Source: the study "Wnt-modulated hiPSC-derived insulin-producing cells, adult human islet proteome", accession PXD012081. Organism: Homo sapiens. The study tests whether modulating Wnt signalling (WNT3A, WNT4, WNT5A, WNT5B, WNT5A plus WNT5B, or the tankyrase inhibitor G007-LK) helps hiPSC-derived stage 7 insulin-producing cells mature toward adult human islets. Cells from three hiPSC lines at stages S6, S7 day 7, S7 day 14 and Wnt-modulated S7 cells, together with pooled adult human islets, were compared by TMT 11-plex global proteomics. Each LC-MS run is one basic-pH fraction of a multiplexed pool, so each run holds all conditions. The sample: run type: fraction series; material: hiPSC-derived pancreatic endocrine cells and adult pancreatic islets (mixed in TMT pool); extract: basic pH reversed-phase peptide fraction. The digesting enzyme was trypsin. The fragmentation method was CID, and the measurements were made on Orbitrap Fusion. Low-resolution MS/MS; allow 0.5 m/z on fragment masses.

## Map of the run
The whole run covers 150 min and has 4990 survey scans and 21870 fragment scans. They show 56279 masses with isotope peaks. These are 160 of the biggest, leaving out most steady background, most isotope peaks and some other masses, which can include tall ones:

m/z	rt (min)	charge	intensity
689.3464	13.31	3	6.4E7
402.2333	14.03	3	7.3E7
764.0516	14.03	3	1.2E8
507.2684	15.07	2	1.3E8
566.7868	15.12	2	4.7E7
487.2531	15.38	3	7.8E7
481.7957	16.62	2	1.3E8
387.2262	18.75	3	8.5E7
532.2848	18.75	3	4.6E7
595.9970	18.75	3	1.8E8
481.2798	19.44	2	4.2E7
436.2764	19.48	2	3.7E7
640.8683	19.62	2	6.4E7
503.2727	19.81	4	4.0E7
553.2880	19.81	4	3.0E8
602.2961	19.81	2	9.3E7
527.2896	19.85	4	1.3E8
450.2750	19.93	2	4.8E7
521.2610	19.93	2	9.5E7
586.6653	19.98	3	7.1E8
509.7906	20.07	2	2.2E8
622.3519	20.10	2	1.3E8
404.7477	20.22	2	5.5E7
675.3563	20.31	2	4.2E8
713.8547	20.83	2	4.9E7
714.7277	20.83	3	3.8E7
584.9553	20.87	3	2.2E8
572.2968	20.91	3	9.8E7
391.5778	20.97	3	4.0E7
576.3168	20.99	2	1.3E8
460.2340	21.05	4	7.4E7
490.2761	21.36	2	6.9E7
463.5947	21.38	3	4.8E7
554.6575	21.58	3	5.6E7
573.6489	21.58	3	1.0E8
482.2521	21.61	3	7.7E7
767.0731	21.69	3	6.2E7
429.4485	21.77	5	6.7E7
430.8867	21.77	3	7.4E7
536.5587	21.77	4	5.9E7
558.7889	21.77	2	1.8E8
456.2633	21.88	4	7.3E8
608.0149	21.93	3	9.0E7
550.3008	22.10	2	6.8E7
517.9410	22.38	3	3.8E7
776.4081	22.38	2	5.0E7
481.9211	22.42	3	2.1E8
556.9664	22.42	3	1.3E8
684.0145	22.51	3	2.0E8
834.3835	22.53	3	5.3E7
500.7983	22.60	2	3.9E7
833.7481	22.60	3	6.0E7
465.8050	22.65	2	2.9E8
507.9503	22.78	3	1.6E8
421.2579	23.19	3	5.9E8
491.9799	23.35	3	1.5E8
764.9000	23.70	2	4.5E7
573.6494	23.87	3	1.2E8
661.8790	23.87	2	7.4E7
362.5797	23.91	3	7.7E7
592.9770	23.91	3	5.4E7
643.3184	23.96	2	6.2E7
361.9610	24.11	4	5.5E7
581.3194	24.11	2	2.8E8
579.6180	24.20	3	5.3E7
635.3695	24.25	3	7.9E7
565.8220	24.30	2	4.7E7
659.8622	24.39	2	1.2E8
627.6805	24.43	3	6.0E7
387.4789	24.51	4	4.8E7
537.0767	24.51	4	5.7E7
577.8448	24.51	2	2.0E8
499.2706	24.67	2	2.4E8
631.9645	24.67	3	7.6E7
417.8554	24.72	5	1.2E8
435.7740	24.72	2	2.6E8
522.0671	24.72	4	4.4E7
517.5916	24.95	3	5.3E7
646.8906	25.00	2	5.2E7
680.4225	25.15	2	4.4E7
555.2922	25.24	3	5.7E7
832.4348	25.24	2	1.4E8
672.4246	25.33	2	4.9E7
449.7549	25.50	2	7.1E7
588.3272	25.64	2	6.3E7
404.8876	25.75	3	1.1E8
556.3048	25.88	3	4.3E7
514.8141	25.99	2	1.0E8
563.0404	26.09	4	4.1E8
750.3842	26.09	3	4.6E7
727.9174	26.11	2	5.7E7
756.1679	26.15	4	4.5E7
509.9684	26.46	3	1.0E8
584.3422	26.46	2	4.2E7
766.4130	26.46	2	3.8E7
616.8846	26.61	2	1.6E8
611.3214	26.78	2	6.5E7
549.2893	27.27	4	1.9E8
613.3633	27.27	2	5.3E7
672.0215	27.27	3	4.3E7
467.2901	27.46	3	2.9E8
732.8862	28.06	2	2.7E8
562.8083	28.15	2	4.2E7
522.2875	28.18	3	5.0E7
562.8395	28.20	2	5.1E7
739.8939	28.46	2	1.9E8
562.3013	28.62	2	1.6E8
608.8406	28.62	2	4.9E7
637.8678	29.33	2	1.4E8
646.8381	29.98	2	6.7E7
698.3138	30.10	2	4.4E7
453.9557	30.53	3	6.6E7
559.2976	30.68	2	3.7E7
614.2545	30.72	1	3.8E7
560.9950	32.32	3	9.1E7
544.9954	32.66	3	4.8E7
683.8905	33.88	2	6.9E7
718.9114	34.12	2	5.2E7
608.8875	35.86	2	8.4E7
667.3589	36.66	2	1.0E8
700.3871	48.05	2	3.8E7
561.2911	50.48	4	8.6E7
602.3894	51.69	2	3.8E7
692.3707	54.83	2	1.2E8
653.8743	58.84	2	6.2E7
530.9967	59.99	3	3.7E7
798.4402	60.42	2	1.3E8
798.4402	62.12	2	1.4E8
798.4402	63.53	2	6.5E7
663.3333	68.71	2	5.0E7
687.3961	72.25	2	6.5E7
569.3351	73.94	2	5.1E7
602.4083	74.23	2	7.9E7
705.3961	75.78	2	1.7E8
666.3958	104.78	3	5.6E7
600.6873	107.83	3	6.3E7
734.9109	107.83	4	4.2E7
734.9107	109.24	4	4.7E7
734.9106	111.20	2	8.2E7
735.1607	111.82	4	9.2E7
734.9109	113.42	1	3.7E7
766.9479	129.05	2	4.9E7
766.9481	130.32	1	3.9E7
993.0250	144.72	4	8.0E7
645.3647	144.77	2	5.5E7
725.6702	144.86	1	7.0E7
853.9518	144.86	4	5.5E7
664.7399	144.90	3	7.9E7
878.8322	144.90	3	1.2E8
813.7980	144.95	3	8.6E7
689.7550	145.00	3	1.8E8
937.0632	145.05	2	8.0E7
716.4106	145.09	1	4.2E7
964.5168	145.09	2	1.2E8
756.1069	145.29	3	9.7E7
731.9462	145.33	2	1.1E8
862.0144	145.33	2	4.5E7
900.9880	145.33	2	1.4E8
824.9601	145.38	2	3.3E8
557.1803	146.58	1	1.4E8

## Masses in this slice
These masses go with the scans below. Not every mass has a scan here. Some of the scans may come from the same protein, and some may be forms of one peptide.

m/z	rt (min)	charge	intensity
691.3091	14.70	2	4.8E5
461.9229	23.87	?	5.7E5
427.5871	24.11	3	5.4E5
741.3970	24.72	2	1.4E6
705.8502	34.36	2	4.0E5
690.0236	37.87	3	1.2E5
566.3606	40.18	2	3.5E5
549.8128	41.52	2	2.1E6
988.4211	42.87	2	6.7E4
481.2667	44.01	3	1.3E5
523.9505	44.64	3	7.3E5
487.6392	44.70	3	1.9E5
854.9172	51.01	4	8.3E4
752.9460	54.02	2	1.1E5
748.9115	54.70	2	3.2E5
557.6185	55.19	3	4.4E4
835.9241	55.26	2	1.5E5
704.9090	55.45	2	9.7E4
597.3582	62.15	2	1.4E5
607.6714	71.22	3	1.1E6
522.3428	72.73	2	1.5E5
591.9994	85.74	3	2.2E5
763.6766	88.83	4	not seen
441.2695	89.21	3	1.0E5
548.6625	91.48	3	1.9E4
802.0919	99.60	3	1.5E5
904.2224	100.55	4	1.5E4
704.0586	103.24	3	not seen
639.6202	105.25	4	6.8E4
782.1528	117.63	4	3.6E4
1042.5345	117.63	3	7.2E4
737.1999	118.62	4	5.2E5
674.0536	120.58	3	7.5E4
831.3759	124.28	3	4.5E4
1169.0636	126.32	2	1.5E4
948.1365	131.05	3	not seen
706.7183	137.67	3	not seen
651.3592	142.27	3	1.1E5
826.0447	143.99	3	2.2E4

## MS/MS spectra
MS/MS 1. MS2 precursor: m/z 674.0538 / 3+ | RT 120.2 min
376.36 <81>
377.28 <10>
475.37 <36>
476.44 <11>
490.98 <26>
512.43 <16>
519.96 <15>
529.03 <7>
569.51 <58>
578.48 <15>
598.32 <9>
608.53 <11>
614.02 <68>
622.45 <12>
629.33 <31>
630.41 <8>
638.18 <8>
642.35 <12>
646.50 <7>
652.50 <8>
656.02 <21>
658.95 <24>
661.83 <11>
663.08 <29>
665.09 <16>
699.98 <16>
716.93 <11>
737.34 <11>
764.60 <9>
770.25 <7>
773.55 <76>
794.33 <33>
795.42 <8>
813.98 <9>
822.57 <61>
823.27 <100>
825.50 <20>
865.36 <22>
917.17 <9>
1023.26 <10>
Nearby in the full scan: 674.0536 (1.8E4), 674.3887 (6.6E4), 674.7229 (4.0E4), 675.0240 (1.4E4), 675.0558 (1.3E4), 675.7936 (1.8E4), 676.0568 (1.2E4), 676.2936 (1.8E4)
Best hit: [+229.1629]-QASLPVSGSVAGDFVK[+229.1629] (99%)
From: Serine/threonine-protein kinase WNK2 (WNK2, Q9Y3S1)
Assigned peaks: 376.36 y1, 475.37 y2, 622.45 y3, 737.34 y4, 794.33 y5, 865.36 y6, 598.32 y10^2+, 629.33 b4, 825.50 b6, 529.03 b9^2+, 578.48 b10^2+, 614.02 b11^2+, 642.35 b12^2+, 699.98 b13^2+, 773.55 b14^2+, 823.27 b15^2+, 519.96 b9-H2O^2+, 569.51 b10-H2O^2+, 764.60 b14-H2O^2+, 813.98 b15-H2O^2+, 377.28 y1 13C, 476.44 y2 13C, 630.41 b4 13C, 795.42 y5 13C

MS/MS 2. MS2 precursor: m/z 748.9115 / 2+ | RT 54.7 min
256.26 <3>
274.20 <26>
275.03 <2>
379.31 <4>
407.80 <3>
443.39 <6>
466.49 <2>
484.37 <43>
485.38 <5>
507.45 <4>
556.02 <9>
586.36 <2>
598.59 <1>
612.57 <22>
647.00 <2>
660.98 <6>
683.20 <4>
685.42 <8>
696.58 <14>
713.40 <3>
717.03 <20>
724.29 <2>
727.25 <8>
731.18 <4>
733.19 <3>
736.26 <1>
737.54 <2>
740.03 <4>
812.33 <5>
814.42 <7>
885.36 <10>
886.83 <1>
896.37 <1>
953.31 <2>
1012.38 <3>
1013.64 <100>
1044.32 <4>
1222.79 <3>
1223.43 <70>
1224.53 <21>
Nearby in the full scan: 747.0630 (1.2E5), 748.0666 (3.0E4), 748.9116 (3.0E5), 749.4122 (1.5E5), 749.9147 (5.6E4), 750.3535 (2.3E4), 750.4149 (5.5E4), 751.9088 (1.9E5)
Best hit: [+229.1629]-SPATVEAQPLPAS (99%)
From: Coiled-coil-helix-coiled-coil-helix domain-containing protein 5 (CHCHD5, Q9BSY4)
Assigned peaks: 274.20 y3, 484.37 y5, 612.57 y6, 683.20 y7, 812.33 y8, 1012.38 y10, 586.36 b4, 685.42 b5, 814.42 b6, 885.36 b7, 1013.64 b8, 1223.43 b10, 256.26 y3-H2O, 740.03 parent-H2O^2+, 1224.53 b10 13C

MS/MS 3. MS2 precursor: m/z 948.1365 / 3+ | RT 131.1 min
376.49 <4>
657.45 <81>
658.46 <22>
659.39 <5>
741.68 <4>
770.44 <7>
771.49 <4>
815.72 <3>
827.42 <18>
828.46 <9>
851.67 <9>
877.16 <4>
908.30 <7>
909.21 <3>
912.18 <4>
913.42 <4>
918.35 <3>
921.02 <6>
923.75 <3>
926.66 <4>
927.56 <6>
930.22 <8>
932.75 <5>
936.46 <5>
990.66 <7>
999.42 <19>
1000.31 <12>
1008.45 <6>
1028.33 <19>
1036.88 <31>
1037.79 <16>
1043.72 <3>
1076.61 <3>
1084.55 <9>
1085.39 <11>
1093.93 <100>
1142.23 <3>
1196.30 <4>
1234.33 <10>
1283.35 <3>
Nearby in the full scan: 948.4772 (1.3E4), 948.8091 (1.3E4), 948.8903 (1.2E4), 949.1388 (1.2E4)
Best hit: [+229.1629]-QDM[+15.9949]EQAM[+15.9949]TSSEMANSLGLPALK[+229.1629] (60%); [+229.1629]-QDM[+15.9949]EQAMTSSEM[+15.9949]ANSLGLPALK[+229.1629] (15%); [+229.1629]-QDMEQAM[+15.9949]TSSEM[+15.9949]ANSLGLPALK[+229.1629] (10%)
From: ADP-ribosylation factor-like protein 1 (ARL1, P40616)
Assigned peaks (top candidate): 657.45 y4, 770.44 y5, 827.42 y6, 877.16 b5, 1196.30 b8, 1283.35 b9, 851.67 b13^2+, 908.30 b14^2+, 1008.45 b16^2+, 1036.88 b17^2+, 1093.93 b18^2+, 1142.23 b19^2+, 930.22 b6-H2O, 999.42 b16-H2O^2+, 1084.55 b18-H2O^2+, 1028.33 b17-H2O^2+ or b17-NH3^2+, 1234.33 b21^2+ or y21-H2O^2+, 658.46 y4 13C, 771.49 y5 13C, 828.46 y6 13C

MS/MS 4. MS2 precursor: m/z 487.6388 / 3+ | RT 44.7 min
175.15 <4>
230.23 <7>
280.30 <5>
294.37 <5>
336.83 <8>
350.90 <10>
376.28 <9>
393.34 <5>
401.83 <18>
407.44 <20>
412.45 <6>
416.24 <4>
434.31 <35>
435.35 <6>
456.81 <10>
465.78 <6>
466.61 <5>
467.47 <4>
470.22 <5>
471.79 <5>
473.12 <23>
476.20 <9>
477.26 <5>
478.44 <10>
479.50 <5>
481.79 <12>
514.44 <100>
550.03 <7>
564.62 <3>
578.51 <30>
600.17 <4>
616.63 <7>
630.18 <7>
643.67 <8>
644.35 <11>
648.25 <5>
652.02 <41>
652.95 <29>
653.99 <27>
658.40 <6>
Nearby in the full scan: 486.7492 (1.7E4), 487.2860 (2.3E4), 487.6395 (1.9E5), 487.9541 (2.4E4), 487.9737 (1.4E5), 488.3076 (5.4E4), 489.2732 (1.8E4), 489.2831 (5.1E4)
Best hit: [+229.1629]-K[+229.1629]LLVDQMR (99%)
From: Integrator complex subunit 8 (INTS8, Q75QN2)
Assigned peaks: 175.15 y1, 434.31 y3, 648.25 y5, 350.90 b2^2+, 407.44 b3^2+, 456.81 b4^2+, 514.44 b5^2+, 578.51 b6^2+, 644.35 b7^2+, 416.24 y3-H2O, 481.79 parent-H2O^3+, 435.35 y3 13C

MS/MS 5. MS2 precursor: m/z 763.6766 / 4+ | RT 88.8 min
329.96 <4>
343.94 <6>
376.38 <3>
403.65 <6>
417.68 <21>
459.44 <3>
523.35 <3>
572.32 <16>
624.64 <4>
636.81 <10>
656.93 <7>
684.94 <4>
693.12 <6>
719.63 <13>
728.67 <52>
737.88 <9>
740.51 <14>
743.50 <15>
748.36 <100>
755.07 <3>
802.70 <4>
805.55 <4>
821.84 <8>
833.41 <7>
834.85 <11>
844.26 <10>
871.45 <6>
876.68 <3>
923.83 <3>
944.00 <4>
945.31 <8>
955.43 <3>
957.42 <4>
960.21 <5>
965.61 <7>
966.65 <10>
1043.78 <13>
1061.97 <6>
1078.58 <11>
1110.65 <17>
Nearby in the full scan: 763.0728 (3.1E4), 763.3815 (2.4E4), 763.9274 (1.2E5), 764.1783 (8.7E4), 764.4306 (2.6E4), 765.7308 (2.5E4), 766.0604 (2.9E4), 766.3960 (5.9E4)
Best hit: [+229.1629]-K[+229.1629]VFPPDEIEQVSNK[+229.1629]DDM[+15.9949]K[+229.1629] (99%)
From: Mitochondrial carrier homolog 1 (MTCH1, Q9NZJ7)
Assigned peaks: 376.38 y1, 523.35 y2, 1110.65 y5, 834.85 y10^2+, 955.43 y12^2+, 740.51 y15^3+, 343.94 b2^2+, 833.41 b3, 417.68 b3^2+, 572.32 b6^2+, 636.81 b7^2+, 693.12 b8^2+, 821.84 b10^2+, 748.36 b9-H2O^2+

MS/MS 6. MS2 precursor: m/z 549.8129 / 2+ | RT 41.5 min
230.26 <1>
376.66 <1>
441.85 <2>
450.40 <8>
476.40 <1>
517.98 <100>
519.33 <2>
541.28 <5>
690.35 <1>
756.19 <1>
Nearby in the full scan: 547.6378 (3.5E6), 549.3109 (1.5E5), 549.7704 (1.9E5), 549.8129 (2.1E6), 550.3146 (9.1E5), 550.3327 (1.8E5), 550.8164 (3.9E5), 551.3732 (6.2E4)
Best hit: [+229.1629]-LSLM[+15.9949]YAR (90%)
From: DNA-dependent protein kinase catalytic subunit (PRKDC, P78527)
Assigned peaks: 690.35 b4

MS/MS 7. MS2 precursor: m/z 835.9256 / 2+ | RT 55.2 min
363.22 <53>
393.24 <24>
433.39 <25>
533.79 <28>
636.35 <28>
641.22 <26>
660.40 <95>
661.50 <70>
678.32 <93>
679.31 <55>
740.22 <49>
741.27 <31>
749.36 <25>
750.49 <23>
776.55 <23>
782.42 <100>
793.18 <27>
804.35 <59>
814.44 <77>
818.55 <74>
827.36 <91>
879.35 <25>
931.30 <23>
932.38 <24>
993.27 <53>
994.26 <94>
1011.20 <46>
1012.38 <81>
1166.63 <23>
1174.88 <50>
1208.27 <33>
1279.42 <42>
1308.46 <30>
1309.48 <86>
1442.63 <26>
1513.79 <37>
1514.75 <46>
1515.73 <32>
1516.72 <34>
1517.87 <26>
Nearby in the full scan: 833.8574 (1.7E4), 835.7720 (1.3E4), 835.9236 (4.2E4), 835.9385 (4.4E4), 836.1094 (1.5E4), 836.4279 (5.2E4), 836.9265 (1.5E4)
Best hit: [+229.1629]-YATALEDTVDTSR (99%)
From: Protein ABHD15 (ABHD15, Q6UXT9)
Assigned peaks: 363.22 y3, 678.32 y6, 793.18 y7, 393.24 b1, 636.35 b4, 749.36 b5, 993.27 b7, 1308.46 b10

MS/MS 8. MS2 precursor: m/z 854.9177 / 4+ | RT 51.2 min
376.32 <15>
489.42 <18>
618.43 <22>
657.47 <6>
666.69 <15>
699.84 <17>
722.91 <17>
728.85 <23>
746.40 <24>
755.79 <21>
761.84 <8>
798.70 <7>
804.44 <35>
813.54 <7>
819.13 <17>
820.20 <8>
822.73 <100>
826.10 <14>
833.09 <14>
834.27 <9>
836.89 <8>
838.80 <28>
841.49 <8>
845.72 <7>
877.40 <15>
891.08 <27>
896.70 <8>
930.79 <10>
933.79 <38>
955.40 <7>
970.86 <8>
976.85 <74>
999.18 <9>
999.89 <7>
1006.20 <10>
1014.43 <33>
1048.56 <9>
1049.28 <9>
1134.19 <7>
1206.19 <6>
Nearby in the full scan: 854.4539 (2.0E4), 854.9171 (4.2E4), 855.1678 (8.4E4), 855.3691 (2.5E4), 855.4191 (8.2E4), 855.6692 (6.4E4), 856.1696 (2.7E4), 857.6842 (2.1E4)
Best hit: [+229.1629]-VM[+15.9949]ETSAQSSGDHQEQHVSVQEMQELK[+229.1629] (90%)
From: Nucleoprotein TPR (TPR, P12270)
Assigned peaks: 376.32 y1, 489.42 y2, 618.43 y3, 746.40 y4, 877.40 y5, 930.79 b15^2+, 999.89 b16^2+, 666.69 b16^3+, 1049.28 b17^2+, 699.84 b17^3+, 728.85 b18^3+, 761.84 b19^3+, 1206.19 b20^2+, 804.44 b20^3+, 891.08 b22^3+, 933.79 b23^3+, 976.85 b24^3+, 1014.43 b25^3+

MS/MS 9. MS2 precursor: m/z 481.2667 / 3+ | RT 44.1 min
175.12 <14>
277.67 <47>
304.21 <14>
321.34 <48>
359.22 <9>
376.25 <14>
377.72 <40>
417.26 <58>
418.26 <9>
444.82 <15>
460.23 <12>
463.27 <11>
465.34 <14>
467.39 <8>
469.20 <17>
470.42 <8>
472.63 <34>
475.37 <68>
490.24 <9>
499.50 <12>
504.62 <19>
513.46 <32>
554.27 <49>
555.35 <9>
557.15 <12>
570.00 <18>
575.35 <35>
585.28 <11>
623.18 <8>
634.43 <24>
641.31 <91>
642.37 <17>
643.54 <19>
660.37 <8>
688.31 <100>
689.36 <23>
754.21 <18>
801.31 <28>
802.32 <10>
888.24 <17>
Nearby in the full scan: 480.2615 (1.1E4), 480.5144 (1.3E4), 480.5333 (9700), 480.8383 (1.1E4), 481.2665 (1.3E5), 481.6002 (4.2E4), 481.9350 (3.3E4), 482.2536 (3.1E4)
Best hit: [+229.1629]-EESLLSHIER (99%)
From: Zinc finger protein 516 (ZNF516, Q92618)
Assigned peaks: 175.12 y1, 304.21 y2, 417.26 y3, 554.27 y4, 277.67 y4^2+, 641.31 y5, 321.34 y5^2+, 754.21 y6, 377.72 y6^2+, 359.22 b1, 575.35 b3, 688.31 b4, 801.31 b5, 444.82 b6^2+, 513.46 b7^2+, 570.00 b8^2+, 634.43 b9^2+, 623.18 y5-H2O, 460.23 a2, 660.37 a4, 475.37 parent-H2O^3+, 418.26 y3 13C, 555.35 y4 13C, 642.37 y5 13C, 689.36 b4 13C, 802.32 b5 13C

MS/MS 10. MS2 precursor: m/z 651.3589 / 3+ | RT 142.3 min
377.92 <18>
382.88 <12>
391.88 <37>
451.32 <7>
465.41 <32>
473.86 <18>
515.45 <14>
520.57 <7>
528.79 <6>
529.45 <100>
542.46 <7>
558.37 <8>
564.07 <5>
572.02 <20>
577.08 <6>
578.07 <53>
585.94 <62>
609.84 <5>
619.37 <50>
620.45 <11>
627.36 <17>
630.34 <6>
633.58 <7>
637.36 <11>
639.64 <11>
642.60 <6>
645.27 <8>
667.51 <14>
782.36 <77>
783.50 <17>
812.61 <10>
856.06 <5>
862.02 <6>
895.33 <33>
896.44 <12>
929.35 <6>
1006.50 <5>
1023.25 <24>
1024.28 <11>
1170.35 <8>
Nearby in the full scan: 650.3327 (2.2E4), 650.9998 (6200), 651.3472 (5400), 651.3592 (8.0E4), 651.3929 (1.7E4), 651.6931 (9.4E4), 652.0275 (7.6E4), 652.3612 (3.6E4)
Best hit: [+229.1629]-QLSSHFQIYPFSLR (99%)
From: Ethanolaminephosphotransferase 1 (SELENOI, Q9C0D9)
Assigned peaks: 619.37 y5, 895.33 y7, 1023.25 y8, 558.37 b3, 645.27 b4, 929.35 b6, 529.45 b7^2+, 667.51 b9^2+, 1006.50 y8-NH3, 627.36 b4-H2O, 391.88 b5^2+ or y6^2+, 465.41 b6^2+ or y11^3+, 585.94 y9^2+ or b8^2+, 782.36 y6 or b5, 1170.35 y9 or b8, 620.45 y5 13C, 896.44 y7 13C, 1024.28 y8 13C

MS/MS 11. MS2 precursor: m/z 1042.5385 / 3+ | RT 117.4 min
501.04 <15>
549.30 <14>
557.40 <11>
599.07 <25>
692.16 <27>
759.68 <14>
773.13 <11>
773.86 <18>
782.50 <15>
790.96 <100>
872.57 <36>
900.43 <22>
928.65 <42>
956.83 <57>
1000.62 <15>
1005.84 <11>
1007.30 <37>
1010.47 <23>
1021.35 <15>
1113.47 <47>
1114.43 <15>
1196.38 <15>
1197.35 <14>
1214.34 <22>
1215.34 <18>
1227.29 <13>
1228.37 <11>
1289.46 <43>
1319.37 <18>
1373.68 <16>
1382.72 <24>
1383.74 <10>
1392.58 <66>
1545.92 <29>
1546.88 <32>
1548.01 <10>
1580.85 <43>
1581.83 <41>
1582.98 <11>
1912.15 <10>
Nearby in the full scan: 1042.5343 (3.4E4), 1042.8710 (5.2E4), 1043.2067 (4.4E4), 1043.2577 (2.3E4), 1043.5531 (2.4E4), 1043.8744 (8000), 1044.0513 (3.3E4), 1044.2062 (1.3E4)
Best hit: [+229.1629]-YHLM[+15.9949]PIITPAYPQQNSTYNVSVSTR (90%)
From: Poly(A) polymerase alpha (PAPOLA, P51003)
Assigned peaks: 549.30 y5, 1113.47 y10, 1227.29 y11, 1580.85 y14, 790.96 y14^2+, 872.57 y15^2+, 956.83 y17^2+, 1000.62 b6, 501.04 b6^2+, 1382.72 b10, 692.16 b10^2+, 1545.92 b11, 773.86 b11^2+, 1289.46 b20^2+, 557.40 b7^2+ or y10^2+, 1007.30 b15^2+ or y18^2+, 1373.68 b22-NH3^2+ or b22-H2O^2+, 1114.43 y10 13C, 1228.37 y11 13C, 1383.74 b10 13C, 1546.88 b11 13C, 1581.83 y14 13C

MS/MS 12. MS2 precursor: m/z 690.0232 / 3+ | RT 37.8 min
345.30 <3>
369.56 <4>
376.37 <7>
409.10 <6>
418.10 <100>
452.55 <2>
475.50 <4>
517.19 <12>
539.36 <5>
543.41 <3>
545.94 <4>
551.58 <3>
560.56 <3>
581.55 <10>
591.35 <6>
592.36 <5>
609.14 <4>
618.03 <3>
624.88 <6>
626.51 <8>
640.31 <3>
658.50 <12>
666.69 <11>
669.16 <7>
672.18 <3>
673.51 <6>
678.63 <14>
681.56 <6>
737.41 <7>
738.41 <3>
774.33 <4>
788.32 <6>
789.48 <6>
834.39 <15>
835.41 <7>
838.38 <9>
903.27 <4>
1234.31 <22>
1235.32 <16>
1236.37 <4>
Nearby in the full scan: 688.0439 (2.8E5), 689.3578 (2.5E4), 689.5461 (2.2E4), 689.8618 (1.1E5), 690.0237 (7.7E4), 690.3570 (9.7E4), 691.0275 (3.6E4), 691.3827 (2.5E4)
Best hit: [+229.1629]-TLNSEEESDPPTYK[+229.1629] (99%)
From: Vigilin (HDLBP, Q00341)
Assigned peaks: 376.37 y1, 539.36 y2, 640.31 y3, 737.41 y4, 834.39 y5, 418.10 y5^2+, 774.33 b5, 903.27 b6, 517.19 b7^2+, 1234.31 b9, 618.03 b9^2+, 666.69 b10^2+, 838.38 b13-H2O^2+ or b13-NH3^2+, 738.41 y4 13C, 835.41 y5 13C, 1235.32 b9 13C

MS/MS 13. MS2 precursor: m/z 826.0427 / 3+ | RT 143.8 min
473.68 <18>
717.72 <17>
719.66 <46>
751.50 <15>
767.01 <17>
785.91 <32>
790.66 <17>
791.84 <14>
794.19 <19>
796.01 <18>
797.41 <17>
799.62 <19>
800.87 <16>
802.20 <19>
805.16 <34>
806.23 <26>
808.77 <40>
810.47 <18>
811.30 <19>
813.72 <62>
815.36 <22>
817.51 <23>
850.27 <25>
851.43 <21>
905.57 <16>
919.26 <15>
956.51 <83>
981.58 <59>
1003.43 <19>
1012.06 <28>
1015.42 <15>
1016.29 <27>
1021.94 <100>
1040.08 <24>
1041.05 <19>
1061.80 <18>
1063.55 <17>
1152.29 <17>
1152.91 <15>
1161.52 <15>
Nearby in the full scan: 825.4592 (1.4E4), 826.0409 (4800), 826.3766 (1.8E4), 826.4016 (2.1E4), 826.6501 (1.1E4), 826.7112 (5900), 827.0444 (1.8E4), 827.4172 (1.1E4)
Best hit: [+229.1629]-VMFENPDFQVDEESEEFR (60%)
From: Nucleolar protein 10 (NOL10, Q9BSC4), if the peptide is right
Assigned peaks: 813.72 y13^2+, 850.27 b5, 905.57 b13^2+

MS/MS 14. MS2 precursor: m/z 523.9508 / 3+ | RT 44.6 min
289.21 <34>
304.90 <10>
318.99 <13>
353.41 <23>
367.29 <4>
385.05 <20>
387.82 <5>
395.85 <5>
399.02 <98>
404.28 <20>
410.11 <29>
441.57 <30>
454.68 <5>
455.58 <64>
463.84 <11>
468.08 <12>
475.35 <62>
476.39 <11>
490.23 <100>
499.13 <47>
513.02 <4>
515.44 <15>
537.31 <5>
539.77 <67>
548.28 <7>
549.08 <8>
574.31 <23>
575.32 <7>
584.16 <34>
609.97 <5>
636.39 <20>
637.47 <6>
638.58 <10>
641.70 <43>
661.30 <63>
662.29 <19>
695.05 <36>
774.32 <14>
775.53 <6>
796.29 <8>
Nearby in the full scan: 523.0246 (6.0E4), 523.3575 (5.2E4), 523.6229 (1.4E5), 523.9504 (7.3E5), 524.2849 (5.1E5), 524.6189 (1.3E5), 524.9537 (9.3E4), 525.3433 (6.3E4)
Best hit: [+229.1629]-HLGVC[+57.0215]ISVAN[+0.9840]NR (85%); [+229.1629]-HIGVC[+57.0215]ISVAN[+0.9840]NR (15%)
From: Heterogeneous nuclear ribonucleoprotein R (HNRNPR, O43390) (or a close relative)
Assigned peaks (top candidate): 289.21 y2, 404.28 y3, 475.35 y4, 574.31 y5, 661.30 y6, 774.32 y7, 387.82 y7^2+, 468.08 y8^2+, 367.29 b1, 537.31 b3, 636.39 b4, 318.99 b4^2+, 399.02 b5^2+, 455.58 b6^2+, 499.13 b7^2+, 548.28 b8^2+, 584.16 b9^2+, 641.70 b10^2+, 476.39 y4 13C, 575.32 y5 13C, 637.47 b4 13C, 662.29 y6 13C

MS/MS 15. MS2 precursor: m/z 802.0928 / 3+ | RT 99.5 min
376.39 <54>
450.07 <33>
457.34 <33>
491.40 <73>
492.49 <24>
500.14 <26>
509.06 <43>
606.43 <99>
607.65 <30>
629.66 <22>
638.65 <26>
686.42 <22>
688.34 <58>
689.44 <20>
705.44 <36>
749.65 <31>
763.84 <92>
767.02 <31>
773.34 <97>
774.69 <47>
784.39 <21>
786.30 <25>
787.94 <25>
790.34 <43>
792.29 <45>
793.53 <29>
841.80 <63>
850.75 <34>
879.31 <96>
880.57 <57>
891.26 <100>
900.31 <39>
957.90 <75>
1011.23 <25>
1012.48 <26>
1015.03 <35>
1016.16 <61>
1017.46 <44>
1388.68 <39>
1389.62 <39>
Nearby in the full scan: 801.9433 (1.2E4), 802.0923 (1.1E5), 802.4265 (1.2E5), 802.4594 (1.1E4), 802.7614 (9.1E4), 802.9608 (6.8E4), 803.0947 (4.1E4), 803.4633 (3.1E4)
Best hit: [+229.1629]-C[+57.0215]SGPGLPLYTLHSSVN[+0.9840]DK[+229.1629] (98%)
From: Dipeptidyl peptidase 4 (DPP4, P27487)
Assigned peaks: 376.39 y1, 491.40 y2, 606.43 y3, 705.44 y4, 792.29 y5, 879.31 y6, 509.06 y7^2+, 688.34 b5, 638.65 b10^2+, 1388.68 b11, 763.84 b12^2+, 850.75 b14^2+, 900.31 b15^2+, 957.90 b16^2+, 1015.03 b17^2+, 784.39 b6-NH3, 629.66 b10-H2O^2+, 492.49 y2 13C, 689.44 b5 13C, 1389.62 b11 13C

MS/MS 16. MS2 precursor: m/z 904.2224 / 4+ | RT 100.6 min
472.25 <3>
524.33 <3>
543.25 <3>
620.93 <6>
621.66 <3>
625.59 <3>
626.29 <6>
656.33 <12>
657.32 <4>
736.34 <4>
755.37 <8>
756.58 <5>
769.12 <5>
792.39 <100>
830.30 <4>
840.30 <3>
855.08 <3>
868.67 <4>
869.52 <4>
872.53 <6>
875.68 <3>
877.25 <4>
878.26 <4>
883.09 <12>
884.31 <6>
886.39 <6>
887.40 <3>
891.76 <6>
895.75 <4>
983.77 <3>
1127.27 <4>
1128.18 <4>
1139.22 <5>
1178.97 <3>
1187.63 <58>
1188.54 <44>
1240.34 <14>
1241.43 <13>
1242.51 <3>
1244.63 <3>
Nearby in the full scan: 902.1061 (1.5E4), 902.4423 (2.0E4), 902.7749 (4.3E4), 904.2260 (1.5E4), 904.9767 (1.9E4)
Best hit: [+229.1629]-GGQAIVEDQIPPSNLETVPVENNHGFHEK[+229.1629] (90%)
From: Isoform 2 of NADH dehydrogenase [ubiquinone] flavoprotein 3, mitochondrial (NDUFV3, P56181-2)
Assigned peaks: 1187.63 y19^2+, 792.39 y19^3+, 472.25 b3, 543.25 b4, 656.33 b5, 755.37 b6, 1240.34 b10, 657.32 b5 13C, 1241.43 b10 13C

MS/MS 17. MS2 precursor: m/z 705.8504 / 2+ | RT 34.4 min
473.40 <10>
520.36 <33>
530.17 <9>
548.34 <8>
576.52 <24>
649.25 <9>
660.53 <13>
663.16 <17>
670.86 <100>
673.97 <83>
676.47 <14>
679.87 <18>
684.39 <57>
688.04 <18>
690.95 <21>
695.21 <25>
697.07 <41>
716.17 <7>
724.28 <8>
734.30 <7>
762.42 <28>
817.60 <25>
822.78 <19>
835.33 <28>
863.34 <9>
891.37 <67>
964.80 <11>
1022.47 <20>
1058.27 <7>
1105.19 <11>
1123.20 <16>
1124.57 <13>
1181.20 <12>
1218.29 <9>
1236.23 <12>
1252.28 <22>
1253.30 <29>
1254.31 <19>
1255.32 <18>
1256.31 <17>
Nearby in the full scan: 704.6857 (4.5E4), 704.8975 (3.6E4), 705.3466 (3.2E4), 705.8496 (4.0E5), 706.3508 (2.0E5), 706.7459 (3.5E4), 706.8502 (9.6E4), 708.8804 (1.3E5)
Best hit: [+229.1629]-GC[+57.0215]ESVEMTLR (99%)
From: Signal-induced proliferation-associated 1-like protein 1 (SIPA1L1, O43166)
Assigned peaks: 520.36 y4, 649.25 y5, 835.33 y7, 1124.57 y9, 663.16 b4, 762.42 b5, 891.37 b6, 1022.47 b7, 548.34 a3, 734.30 a5, 697.07 parent-H2O^2+

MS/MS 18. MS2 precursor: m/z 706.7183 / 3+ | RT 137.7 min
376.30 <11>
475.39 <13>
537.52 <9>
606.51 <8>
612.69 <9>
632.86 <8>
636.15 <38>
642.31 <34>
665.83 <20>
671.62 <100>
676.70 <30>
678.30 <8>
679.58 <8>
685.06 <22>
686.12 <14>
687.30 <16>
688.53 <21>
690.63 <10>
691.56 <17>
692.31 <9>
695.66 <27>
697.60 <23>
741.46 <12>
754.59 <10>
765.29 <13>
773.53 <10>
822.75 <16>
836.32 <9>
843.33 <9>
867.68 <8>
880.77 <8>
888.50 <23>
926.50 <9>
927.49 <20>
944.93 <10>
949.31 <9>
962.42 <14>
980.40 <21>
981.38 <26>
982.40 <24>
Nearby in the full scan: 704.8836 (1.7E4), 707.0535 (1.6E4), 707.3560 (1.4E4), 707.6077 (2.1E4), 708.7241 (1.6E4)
Best hit: [+229.1629]-LMVNPFAYEEYRK[+229.1629] (90%)
From: Nucleolar protein 10 (NOL10, Q9BSC4)
Assigned peaks: 376.30 y1, 773.53 y10^2+, 888.50 y12^2+, 687.30 b4

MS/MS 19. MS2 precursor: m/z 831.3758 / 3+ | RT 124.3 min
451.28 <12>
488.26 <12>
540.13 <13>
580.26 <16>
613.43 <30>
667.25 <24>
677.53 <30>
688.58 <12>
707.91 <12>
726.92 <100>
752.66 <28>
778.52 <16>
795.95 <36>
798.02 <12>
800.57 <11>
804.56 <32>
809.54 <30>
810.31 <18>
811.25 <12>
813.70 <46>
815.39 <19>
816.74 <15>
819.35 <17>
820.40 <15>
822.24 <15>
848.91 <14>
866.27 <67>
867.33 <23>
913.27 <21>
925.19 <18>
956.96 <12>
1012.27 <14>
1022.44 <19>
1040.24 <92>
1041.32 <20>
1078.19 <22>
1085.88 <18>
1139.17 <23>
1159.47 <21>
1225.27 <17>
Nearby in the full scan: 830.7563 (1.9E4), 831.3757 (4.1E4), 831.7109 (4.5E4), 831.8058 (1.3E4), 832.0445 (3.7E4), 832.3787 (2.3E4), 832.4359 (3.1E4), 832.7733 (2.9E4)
Best hit: [+229.1629]-VM[+15.9949]FENPDFQVDEESEEFR (99%)
From: Nucleolar protein 10 (NOL10, Q9BSC4)
Assigned peaks: 451.28 y3, 580.26 y4, 667.25 y5, 795.95 y6, 925.19 y7, 1040.24 y8, 1139.17 y9, 707.91 y11^2+, 813.70 y13^2+, 866.27 b5, 1078.19 b7, 1225.27 b8, 677.53 b9^2+, 726.92 b10^2+, 848.91 b12^2+, 913.27 b13^2+, 956.96 b14^2+, 1085.88 b16^2+, 1159.47 b17^2+, 1012.27 b15-H2O^2+, 867.33 b5 13C, 1041.32 y8 13C

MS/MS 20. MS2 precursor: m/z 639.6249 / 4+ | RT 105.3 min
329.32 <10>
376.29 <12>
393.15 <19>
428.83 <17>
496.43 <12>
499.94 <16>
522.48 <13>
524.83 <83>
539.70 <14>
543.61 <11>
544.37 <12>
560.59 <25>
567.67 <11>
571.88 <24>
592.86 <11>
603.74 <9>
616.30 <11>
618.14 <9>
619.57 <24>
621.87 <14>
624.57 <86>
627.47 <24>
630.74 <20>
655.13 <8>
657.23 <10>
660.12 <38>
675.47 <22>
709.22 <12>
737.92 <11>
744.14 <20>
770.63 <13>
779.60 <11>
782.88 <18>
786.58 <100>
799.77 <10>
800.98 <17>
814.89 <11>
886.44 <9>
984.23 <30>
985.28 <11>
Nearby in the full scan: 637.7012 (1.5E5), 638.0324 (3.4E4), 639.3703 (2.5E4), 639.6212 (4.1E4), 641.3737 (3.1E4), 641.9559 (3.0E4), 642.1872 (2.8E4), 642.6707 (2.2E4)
Best hit: [+229.1629]-GDAALQAQPGVAGAPPVLHSIK[+229.1629] (99%)
From: Zinc finger protein 516 (ZNF516, Q92618)
Assigned peaks: 376.29 y1, 560.59 y8^2+, 624.57 y10^2+, 660.12 y11^2+, 737.92 y13^2+, 786.58 y14^2+, 524.83 y14^3+, 567.67 y15^3+, 886.44 y16^2+, 544.37 b4, 657.23 b5, 619.57 b11^2+, 655.13 b12^2+

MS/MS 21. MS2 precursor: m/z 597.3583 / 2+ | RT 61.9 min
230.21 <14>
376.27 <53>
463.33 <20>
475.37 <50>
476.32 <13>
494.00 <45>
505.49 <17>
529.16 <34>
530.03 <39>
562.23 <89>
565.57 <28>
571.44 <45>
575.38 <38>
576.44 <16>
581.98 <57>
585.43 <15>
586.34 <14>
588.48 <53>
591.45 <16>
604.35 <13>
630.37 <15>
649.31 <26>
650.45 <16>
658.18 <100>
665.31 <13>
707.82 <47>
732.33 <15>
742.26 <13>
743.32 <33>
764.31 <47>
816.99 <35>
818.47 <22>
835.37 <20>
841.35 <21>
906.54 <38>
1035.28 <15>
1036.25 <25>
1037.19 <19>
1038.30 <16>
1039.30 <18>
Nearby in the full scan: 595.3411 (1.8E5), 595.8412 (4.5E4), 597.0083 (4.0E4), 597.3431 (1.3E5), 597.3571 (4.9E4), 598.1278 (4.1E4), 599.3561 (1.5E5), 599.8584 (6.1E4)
Best hit: [+229.1629]-EAVTLYLR (99%)
From: F-box only protein 38 (FBXO38, Q6PIJ6)
Assigned peaks: 665.31 y5, 764.31 y6, 835.37 y7, 529.16 b3, 630.37 b4, 743.32 b5, 906.54 b6, 588.48 parent-H2O^2+

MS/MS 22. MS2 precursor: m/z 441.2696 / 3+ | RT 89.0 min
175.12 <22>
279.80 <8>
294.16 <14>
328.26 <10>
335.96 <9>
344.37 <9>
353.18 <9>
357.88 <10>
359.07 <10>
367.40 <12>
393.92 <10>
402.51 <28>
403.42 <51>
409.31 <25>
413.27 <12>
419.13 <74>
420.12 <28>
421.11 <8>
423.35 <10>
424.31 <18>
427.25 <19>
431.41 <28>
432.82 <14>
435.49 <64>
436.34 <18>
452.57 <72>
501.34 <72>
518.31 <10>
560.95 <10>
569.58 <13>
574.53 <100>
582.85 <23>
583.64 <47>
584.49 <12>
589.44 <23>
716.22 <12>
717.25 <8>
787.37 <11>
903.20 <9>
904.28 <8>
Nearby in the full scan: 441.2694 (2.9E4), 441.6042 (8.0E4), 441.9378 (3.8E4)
Best hit: [+229.1629]-RLSFAVPFR (99%)
From: DNA-dependent protein kinase catalytic subunit (PRKDC, P78527)
Assigned peaks: 175.12 y1, 419.13 y3, 518.31 y4, 589.44 y5, 367.40 b4^2+, 452.57 b6^2+, 574.53 b8^2+, 393.92 b5-H2O^2+, 435.49 parent-H2O^3+, 420.12 y3 13C

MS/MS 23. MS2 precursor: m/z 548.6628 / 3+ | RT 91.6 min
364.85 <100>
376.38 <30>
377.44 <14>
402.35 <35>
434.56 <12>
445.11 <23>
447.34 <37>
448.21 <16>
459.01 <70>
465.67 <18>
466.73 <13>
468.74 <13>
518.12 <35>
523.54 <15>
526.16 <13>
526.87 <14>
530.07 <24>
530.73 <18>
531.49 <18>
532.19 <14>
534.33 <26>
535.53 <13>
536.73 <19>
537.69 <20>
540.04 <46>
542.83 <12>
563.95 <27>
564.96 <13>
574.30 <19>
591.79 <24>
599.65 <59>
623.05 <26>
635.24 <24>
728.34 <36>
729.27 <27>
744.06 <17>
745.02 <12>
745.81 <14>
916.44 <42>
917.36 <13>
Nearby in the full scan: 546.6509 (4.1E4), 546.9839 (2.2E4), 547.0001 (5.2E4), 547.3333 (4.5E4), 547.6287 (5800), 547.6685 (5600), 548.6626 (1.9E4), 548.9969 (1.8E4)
Best hit: [+229.1629]-HYC[+57.0215]LLPLAAK[+229.1629] (75%)
From: Protein inturned (INTU, Q9ULD6), if the peptide is right
Assigned peaks: 376.38 y1, 447.34 y2, 518.12 y3, 728.34 y5, 364.85 y5^2+, 530.07 b2, 402.35 b4^2+, 916.44 b5, 459.01 b5^2+, 563.95 b7^2+, 599.65 b8^2+, 635.24 b9^2+, 542.83 parent-H2O^3+, 917.36 b5 13C

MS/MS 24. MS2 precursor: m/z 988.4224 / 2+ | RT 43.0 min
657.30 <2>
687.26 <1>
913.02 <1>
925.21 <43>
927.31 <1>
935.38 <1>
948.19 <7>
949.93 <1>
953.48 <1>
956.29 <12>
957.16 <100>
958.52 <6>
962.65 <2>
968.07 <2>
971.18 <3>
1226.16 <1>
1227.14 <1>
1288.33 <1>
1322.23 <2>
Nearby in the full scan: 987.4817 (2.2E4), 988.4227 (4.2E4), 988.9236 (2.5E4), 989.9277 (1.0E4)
Best hit: [+229.1629]-M[+15.9949]GGM[+15.9949]EGPFGGGMENMGR (15%); [+229.1629]-M[+15.9949]GGMEGPFGGGM[+15.9949]ENMGR (10%); [+229.1629]-M[+15.9949]GGMEGPFGGGMENM[+15.9949]GR (10%); [+229.1629]-MGGM[+15.9949]EGPFGGGM[+15.9949]ENMGR (10%)
From: Heterogeneous nuclear ribonucleoprotein M (HNRNPM, P52272), if the peptide is right
Assigned peaks (top candidate): -

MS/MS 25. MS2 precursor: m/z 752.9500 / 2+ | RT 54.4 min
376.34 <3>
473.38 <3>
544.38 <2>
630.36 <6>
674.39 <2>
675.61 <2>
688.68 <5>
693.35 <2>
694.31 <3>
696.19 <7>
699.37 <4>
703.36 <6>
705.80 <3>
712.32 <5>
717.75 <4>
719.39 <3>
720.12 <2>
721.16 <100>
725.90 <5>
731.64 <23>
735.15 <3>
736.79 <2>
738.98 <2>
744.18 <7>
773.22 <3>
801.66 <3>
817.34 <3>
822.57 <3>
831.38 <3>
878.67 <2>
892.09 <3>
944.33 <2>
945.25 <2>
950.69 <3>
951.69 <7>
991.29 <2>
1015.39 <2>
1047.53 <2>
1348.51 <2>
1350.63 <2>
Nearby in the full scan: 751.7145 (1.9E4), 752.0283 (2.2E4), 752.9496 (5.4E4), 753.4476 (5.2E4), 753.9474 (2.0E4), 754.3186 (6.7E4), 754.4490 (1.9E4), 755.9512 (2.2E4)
Best hit: [+229.1629]-M[+15.9949]LALGNQVGK[+229.1629] (90%)
From: Polycomb protein EED (EED, O75530)
Assigned peaks: 376.34 y1, 831.38 y6, 674.39 b4, 731.64 b5, 744.18 parent-H2O^2+

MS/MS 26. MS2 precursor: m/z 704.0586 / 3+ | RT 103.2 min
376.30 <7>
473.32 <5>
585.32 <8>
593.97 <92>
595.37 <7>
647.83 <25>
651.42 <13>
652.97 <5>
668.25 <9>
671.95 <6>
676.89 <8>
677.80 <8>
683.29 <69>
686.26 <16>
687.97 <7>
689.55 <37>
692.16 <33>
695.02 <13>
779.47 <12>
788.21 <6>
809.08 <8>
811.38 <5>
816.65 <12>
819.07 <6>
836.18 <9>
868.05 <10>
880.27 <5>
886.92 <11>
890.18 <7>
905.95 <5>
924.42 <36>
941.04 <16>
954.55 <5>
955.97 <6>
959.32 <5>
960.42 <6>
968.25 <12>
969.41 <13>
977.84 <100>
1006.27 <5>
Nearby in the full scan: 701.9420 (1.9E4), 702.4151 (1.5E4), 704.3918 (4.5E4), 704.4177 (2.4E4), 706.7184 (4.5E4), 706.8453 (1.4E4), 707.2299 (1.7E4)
Best hit: [+229.1629]-TYTLTDYLK[+229.1629]NTYR (99%)
From: Dipeptidyl peptidase 4 (DPP4, P27487)
Assigned peaks: 593.97 y7^2+, 651.42 y8^2+, 809.08 y11^2+, 595.37 b3, 924.42 b6, 779.47 b9^2+, 886.92 b11^2+, 585.32 y7-NH3^2+ or y7-H2O^2+

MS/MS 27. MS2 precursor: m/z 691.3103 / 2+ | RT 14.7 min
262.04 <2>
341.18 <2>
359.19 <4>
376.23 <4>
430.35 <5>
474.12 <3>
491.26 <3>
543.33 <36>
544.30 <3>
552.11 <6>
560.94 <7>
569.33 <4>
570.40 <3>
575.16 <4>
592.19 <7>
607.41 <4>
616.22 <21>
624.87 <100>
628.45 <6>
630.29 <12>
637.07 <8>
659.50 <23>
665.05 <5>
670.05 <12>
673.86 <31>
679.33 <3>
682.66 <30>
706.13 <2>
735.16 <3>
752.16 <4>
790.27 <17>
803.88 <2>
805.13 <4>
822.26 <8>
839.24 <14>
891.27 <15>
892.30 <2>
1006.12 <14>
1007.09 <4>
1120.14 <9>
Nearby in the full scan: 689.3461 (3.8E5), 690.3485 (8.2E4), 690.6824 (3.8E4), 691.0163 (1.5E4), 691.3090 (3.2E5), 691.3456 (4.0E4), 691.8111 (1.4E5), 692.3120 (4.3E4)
Best hit: [+229.1629]-AEISC[+57.0215]TDNQD (99%)
From: Filamin-A (FLNA, P21333)
Assigned peaks: 262.04 y2, 376.23 y3, 491.26 y4, 592.19 y5, 752.16 y6, 839.24 y7, 430.35 b2, 543.33 b3, 630.29 b4, 790.27 b5, 891.27 b6, 1006.12 b7, 1120.14 b8, 359.19 y3-NH3, 474.12 y4-NH3, 575.16 y5-NH3, 735.16 y6-NH3, 822.26 y7-NH3, 682.66 parent-H2O^2+, 544.30 b3 13C, 892.30 b6 13C, 1007.09 b7 13C

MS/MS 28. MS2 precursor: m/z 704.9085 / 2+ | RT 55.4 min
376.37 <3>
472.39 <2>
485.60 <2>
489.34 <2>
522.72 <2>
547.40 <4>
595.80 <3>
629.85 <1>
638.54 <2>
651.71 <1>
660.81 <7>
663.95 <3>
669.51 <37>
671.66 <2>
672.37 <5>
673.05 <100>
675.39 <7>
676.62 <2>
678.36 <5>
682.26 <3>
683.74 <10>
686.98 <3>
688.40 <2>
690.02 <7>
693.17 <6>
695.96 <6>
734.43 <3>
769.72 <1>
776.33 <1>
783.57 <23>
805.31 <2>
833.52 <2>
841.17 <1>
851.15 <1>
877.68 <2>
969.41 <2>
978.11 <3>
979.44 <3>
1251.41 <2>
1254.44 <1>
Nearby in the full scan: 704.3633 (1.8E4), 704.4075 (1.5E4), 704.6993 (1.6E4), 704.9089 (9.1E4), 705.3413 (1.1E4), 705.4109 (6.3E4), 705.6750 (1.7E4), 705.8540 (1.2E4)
Best hit: [+229.1629]-LEM[+15.9949]DSVLK[+229.1629] (90%)
From: Protein crumbs homolog 2 (CRB2, Q5IJ48)
Assigned peaks: 376.37 y1, 675.39 y4, 734.43 b4, 695.96 parent-H2O^2+

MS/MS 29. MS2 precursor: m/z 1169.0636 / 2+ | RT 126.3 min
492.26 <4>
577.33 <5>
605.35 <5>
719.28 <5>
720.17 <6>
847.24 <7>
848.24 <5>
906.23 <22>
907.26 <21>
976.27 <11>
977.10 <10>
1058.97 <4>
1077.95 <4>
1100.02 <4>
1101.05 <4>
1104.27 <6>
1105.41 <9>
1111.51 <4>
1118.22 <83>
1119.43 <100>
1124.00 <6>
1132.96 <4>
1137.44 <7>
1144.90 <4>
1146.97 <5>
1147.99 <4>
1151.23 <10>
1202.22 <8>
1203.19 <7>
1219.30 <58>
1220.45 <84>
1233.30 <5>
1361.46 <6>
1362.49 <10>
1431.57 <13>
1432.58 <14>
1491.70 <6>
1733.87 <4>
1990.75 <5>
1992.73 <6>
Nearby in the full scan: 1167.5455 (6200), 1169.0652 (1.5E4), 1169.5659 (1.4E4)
Best hit: [+229.1629]-DFLNQEGADPDSIEMVATR (99%)
From: Laminin subunit beta-2 (LAMB2, P55268)
Assigned peaks: 906.23 y8, 1118.22 y10, 1233.30 y11, 1361.46 y13, 1992.73 y18, 492.26 b2, 605.35 b3, 719.28 b4, 847.24 b5, 976.27 b6, 1104.27 b8, 1219.30 b9, 1431.57 b11, 1990.75 b16, 1202.22 b9-NH3, 848.24 b5 13C, 1203.19 b9-NH3 13C

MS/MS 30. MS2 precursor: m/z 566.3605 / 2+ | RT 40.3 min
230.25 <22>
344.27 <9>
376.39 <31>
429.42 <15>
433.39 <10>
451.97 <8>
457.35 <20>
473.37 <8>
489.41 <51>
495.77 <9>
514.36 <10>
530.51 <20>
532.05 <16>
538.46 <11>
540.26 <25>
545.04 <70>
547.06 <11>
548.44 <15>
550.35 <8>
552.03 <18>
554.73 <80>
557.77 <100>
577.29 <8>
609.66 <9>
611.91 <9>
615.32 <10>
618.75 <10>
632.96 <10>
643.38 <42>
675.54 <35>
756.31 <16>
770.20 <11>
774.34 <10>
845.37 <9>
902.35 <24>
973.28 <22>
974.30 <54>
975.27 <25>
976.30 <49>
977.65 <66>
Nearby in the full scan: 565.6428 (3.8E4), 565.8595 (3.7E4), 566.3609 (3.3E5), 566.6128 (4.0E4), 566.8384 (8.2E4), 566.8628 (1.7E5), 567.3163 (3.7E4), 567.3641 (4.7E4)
Best hit: [+229.1629]-GGLGELK[+229.1629] (99%)
From: Hepatocyte nuclear factor 3-beta (FOXA2, Q9Y261)
Assigned peaks: 376.39 y1, 489.41 y2, 675.54 y4, 344.27 b2, 457.35 b3, 514.36 b4, 643.38 b5, 429.42 a3, 557.77 parent-H2O^2+

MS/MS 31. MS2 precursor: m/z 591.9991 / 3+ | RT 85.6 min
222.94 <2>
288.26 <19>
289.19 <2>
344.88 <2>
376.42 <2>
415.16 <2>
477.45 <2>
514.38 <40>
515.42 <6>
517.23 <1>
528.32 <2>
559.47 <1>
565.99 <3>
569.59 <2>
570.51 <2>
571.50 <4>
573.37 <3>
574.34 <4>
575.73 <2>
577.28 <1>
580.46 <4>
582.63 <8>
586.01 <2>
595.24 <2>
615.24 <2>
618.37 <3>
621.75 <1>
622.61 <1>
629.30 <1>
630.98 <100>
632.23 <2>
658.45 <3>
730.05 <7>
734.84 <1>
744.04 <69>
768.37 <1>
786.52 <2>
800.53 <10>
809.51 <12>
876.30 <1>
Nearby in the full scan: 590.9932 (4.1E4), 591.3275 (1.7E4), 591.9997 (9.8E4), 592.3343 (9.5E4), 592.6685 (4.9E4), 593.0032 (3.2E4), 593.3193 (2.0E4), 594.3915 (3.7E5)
Best hit: [+229.1629]-GQLSFNLRDPELR (99%)
From: Neural cell adhesion molecule L1 (L1CAM, P32004)
Assigned peaks: 288.26 y2, 514.38 y4, 580.46 y9^2+, 528.32 b3, 573.37 b8^2+, 630.98 b9^2+, 744.04 b11^2+, 800.53 b12^2+, 571.50 y9-H2O^2+, 515.42 y4 13C

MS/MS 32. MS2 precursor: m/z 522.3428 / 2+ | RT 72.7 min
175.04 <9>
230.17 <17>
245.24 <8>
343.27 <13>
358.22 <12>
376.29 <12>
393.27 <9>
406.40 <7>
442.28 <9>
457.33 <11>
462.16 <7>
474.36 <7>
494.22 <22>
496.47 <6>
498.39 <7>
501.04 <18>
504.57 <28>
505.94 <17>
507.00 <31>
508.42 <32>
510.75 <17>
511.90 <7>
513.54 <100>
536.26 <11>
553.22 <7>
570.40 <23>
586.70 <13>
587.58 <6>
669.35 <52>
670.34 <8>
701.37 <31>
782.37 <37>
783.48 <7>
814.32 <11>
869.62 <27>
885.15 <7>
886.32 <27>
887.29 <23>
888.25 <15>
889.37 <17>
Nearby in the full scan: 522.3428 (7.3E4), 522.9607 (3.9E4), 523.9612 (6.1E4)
Best hit: [+229.1629]-INLVLSR (99%)
From: Dihydrofolate reductase (DHFR, P00374) (or a close relative)
Assigned peaks: 175.04 y1, 474.36 y4, 701.37 y6, 343.27 b1, 457.33 b2, 570.40 b3, 669.35 b4, 782.37 b5, 869.62 b6, 245.24 y2-NH3, 358.22 y3-NH3, 553.22 b3-NH3, 513.54 parent-H2O^2+, 670.34 b4 13C, 783.48 b5 13C

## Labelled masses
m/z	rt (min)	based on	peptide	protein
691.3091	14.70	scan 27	[+229.1629]-AEISC[+57.0215]TDNQD	FLNA
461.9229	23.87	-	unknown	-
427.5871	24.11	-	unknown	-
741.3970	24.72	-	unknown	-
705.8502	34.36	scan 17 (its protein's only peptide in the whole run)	[+229.1629]-GC[+57.0215]ESVEMTLR	SIPA1L1 (rests on one peptide)
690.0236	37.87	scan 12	[+229.1629]-TLNSEEESDPPTYK[+229.1629]	HDLBP
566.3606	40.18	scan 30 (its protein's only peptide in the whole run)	[+229.1629]-GGLGELK[+229.1629]	FOXA2 (rests on one peptide)
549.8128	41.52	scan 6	[+229.1629]-LSLM[+15.9949]YAR	PRKDC
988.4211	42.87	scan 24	[+229.1629]-M[+15.9949]GGM[+15.9949]EGPFGGGMENMGR (only a guess)	HNRNPM, if the peptide is right
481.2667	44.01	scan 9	[+229.1629]-EESLLSHIER	ZNF516
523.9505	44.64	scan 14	[+229.1629]-HLGVC[+57.0215]ISVAN[+0.9840]NR	HNRNPR (or a close relative)
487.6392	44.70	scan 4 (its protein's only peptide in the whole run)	[+229.1629]-K[+229.1629]LLVDQMR	INTS8 (rests on one peptide)
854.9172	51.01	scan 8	[+229.1629]-VM[+15.9949]ETSAQSSGDHQEQHVSVQEMQELK[+229.1629]	TPR
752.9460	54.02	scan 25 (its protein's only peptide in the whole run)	[+229.1629]-M[+15.9949]LALGNQVGK[+229.1629]	EED (rests on one peptide)
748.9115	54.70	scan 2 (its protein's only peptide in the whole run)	[+229.1629]-SPATVEAQPLPAS	CHCHD5 (rests on one peptide)
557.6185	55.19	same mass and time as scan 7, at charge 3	[+229.1629]-YATALEDTVDTSR	ABHD15
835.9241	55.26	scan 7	[+229.1629]-YATALEDTVDTSR	ABHD15
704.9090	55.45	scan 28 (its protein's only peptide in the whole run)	[+229.1629]-LEM[+15.9949]DSVLK[+229.1629]	CRB2 (rests on one peptide)
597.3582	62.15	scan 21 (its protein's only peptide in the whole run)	[+229.1629]-EAVTLYLR	FBXO38 (rests on one peptide)
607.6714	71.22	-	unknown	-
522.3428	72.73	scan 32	[+229.1629]-INLVLSR	DHFR (or a close relative)
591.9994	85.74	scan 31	[+229.1629]-GQLSFNLRDPELR	L1CAM
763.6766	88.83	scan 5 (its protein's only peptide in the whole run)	[+229.1629]-K[+229.1629]VFPPDEIEQVSNK[+229.1629]DDM[+15.9949]K[+229.1629]	MTCH1 (rests on one peptide)
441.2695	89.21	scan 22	[+229.1629]-RLSFAVPFR	PRKDC
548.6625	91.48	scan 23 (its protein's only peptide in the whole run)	[+229.1629]-HYC[+57.0215]LLPLAAK[+229.1629] (uncertain)	INTU, if the peptide is right (rests on one peptide)
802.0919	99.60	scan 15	[+229.1629]-C[+57.0215]SGPGLPLYTLHSSVN[+0.9840]DK[+229.1629]	DPP4
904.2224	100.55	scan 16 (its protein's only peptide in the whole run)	[+229.1629]-GGQAIVEDQIPPSNLETVPVENNHGFHEK[+229.1629]	NDUFV3 (rests on one peptide)
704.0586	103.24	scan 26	[+229.1629]-TYTLTDYLK[+229.1629]NTYR	DPP4
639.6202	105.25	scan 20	[+229.1629]-GDAALQAQPGVAGAPPVLHSIK[+229.1629]	ZNF516
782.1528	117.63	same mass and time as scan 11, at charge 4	[+229.1629]-YHLM[+15.9949]PIITPAYPQQNSTYNVSVSTR	PAPOLA
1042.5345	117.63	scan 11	[+229.1629]-YHLM[+15.9949]PIITPAYPQQNSTYNVSVSTR	PAPOLA
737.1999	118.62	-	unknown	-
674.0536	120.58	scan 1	[+229.1629]-QASLPVSGSVAGDFVK[+229.1629]	WNK2
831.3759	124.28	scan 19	[+229.1629]-VM[+15.9949]FENPDFQVDEESEEFR	NOL10
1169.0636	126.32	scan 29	[+229.1629]-DFLNQEGADPDSIEMVATR	LAMB2
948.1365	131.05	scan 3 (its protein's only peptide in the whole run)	[+229.1629]-QDM[+15.9949]EQAM[+15.9949]TSSEMANSLGLPALK[+229.1629] (site uncertain)	ARL1 (rests on one peptide)
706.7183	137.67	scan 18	[+229.1629]-LMVNPFAYEEYRK[+229.1629]	NOL10
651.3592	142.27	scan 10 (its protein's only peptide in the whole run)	[+229.1629]-QLSSHFQIYPFSLR	SELENOI (rests on one peptide)
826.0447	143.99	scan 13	[+229.1629]-VMFENPDFQVDEESEEFR (uncertain)	NOL10, if the peptide is right

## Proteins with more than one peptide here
- Scans 6 and 22: 2 peptides of DNA-dependent protein kinase catalytic subunit (PRKDC, P78527). These scans cover residues 891-899 and 2739-2745 of its 4128 residues.
- Scans 9 and 20: 2 peptides of Zinc finger protein 516 (ZNF516, Q92618). These scans cover residues 212-221 and 1022-1043 of its 1163 residues.
- Scans 15 and 26: 2 peptides of Dipeptidyl peptidase 4 (DPP4, P27487). These scans cover residues 42-54 and 472-489 of its 766 residues.
- Scans 18 and 19: 2 peptides of Nucleolar protein 10 (NOL10, Q9BSC4). These scans cover residues 414-426 and 487-504 of its 688 residues. Scan 13 may belong here too.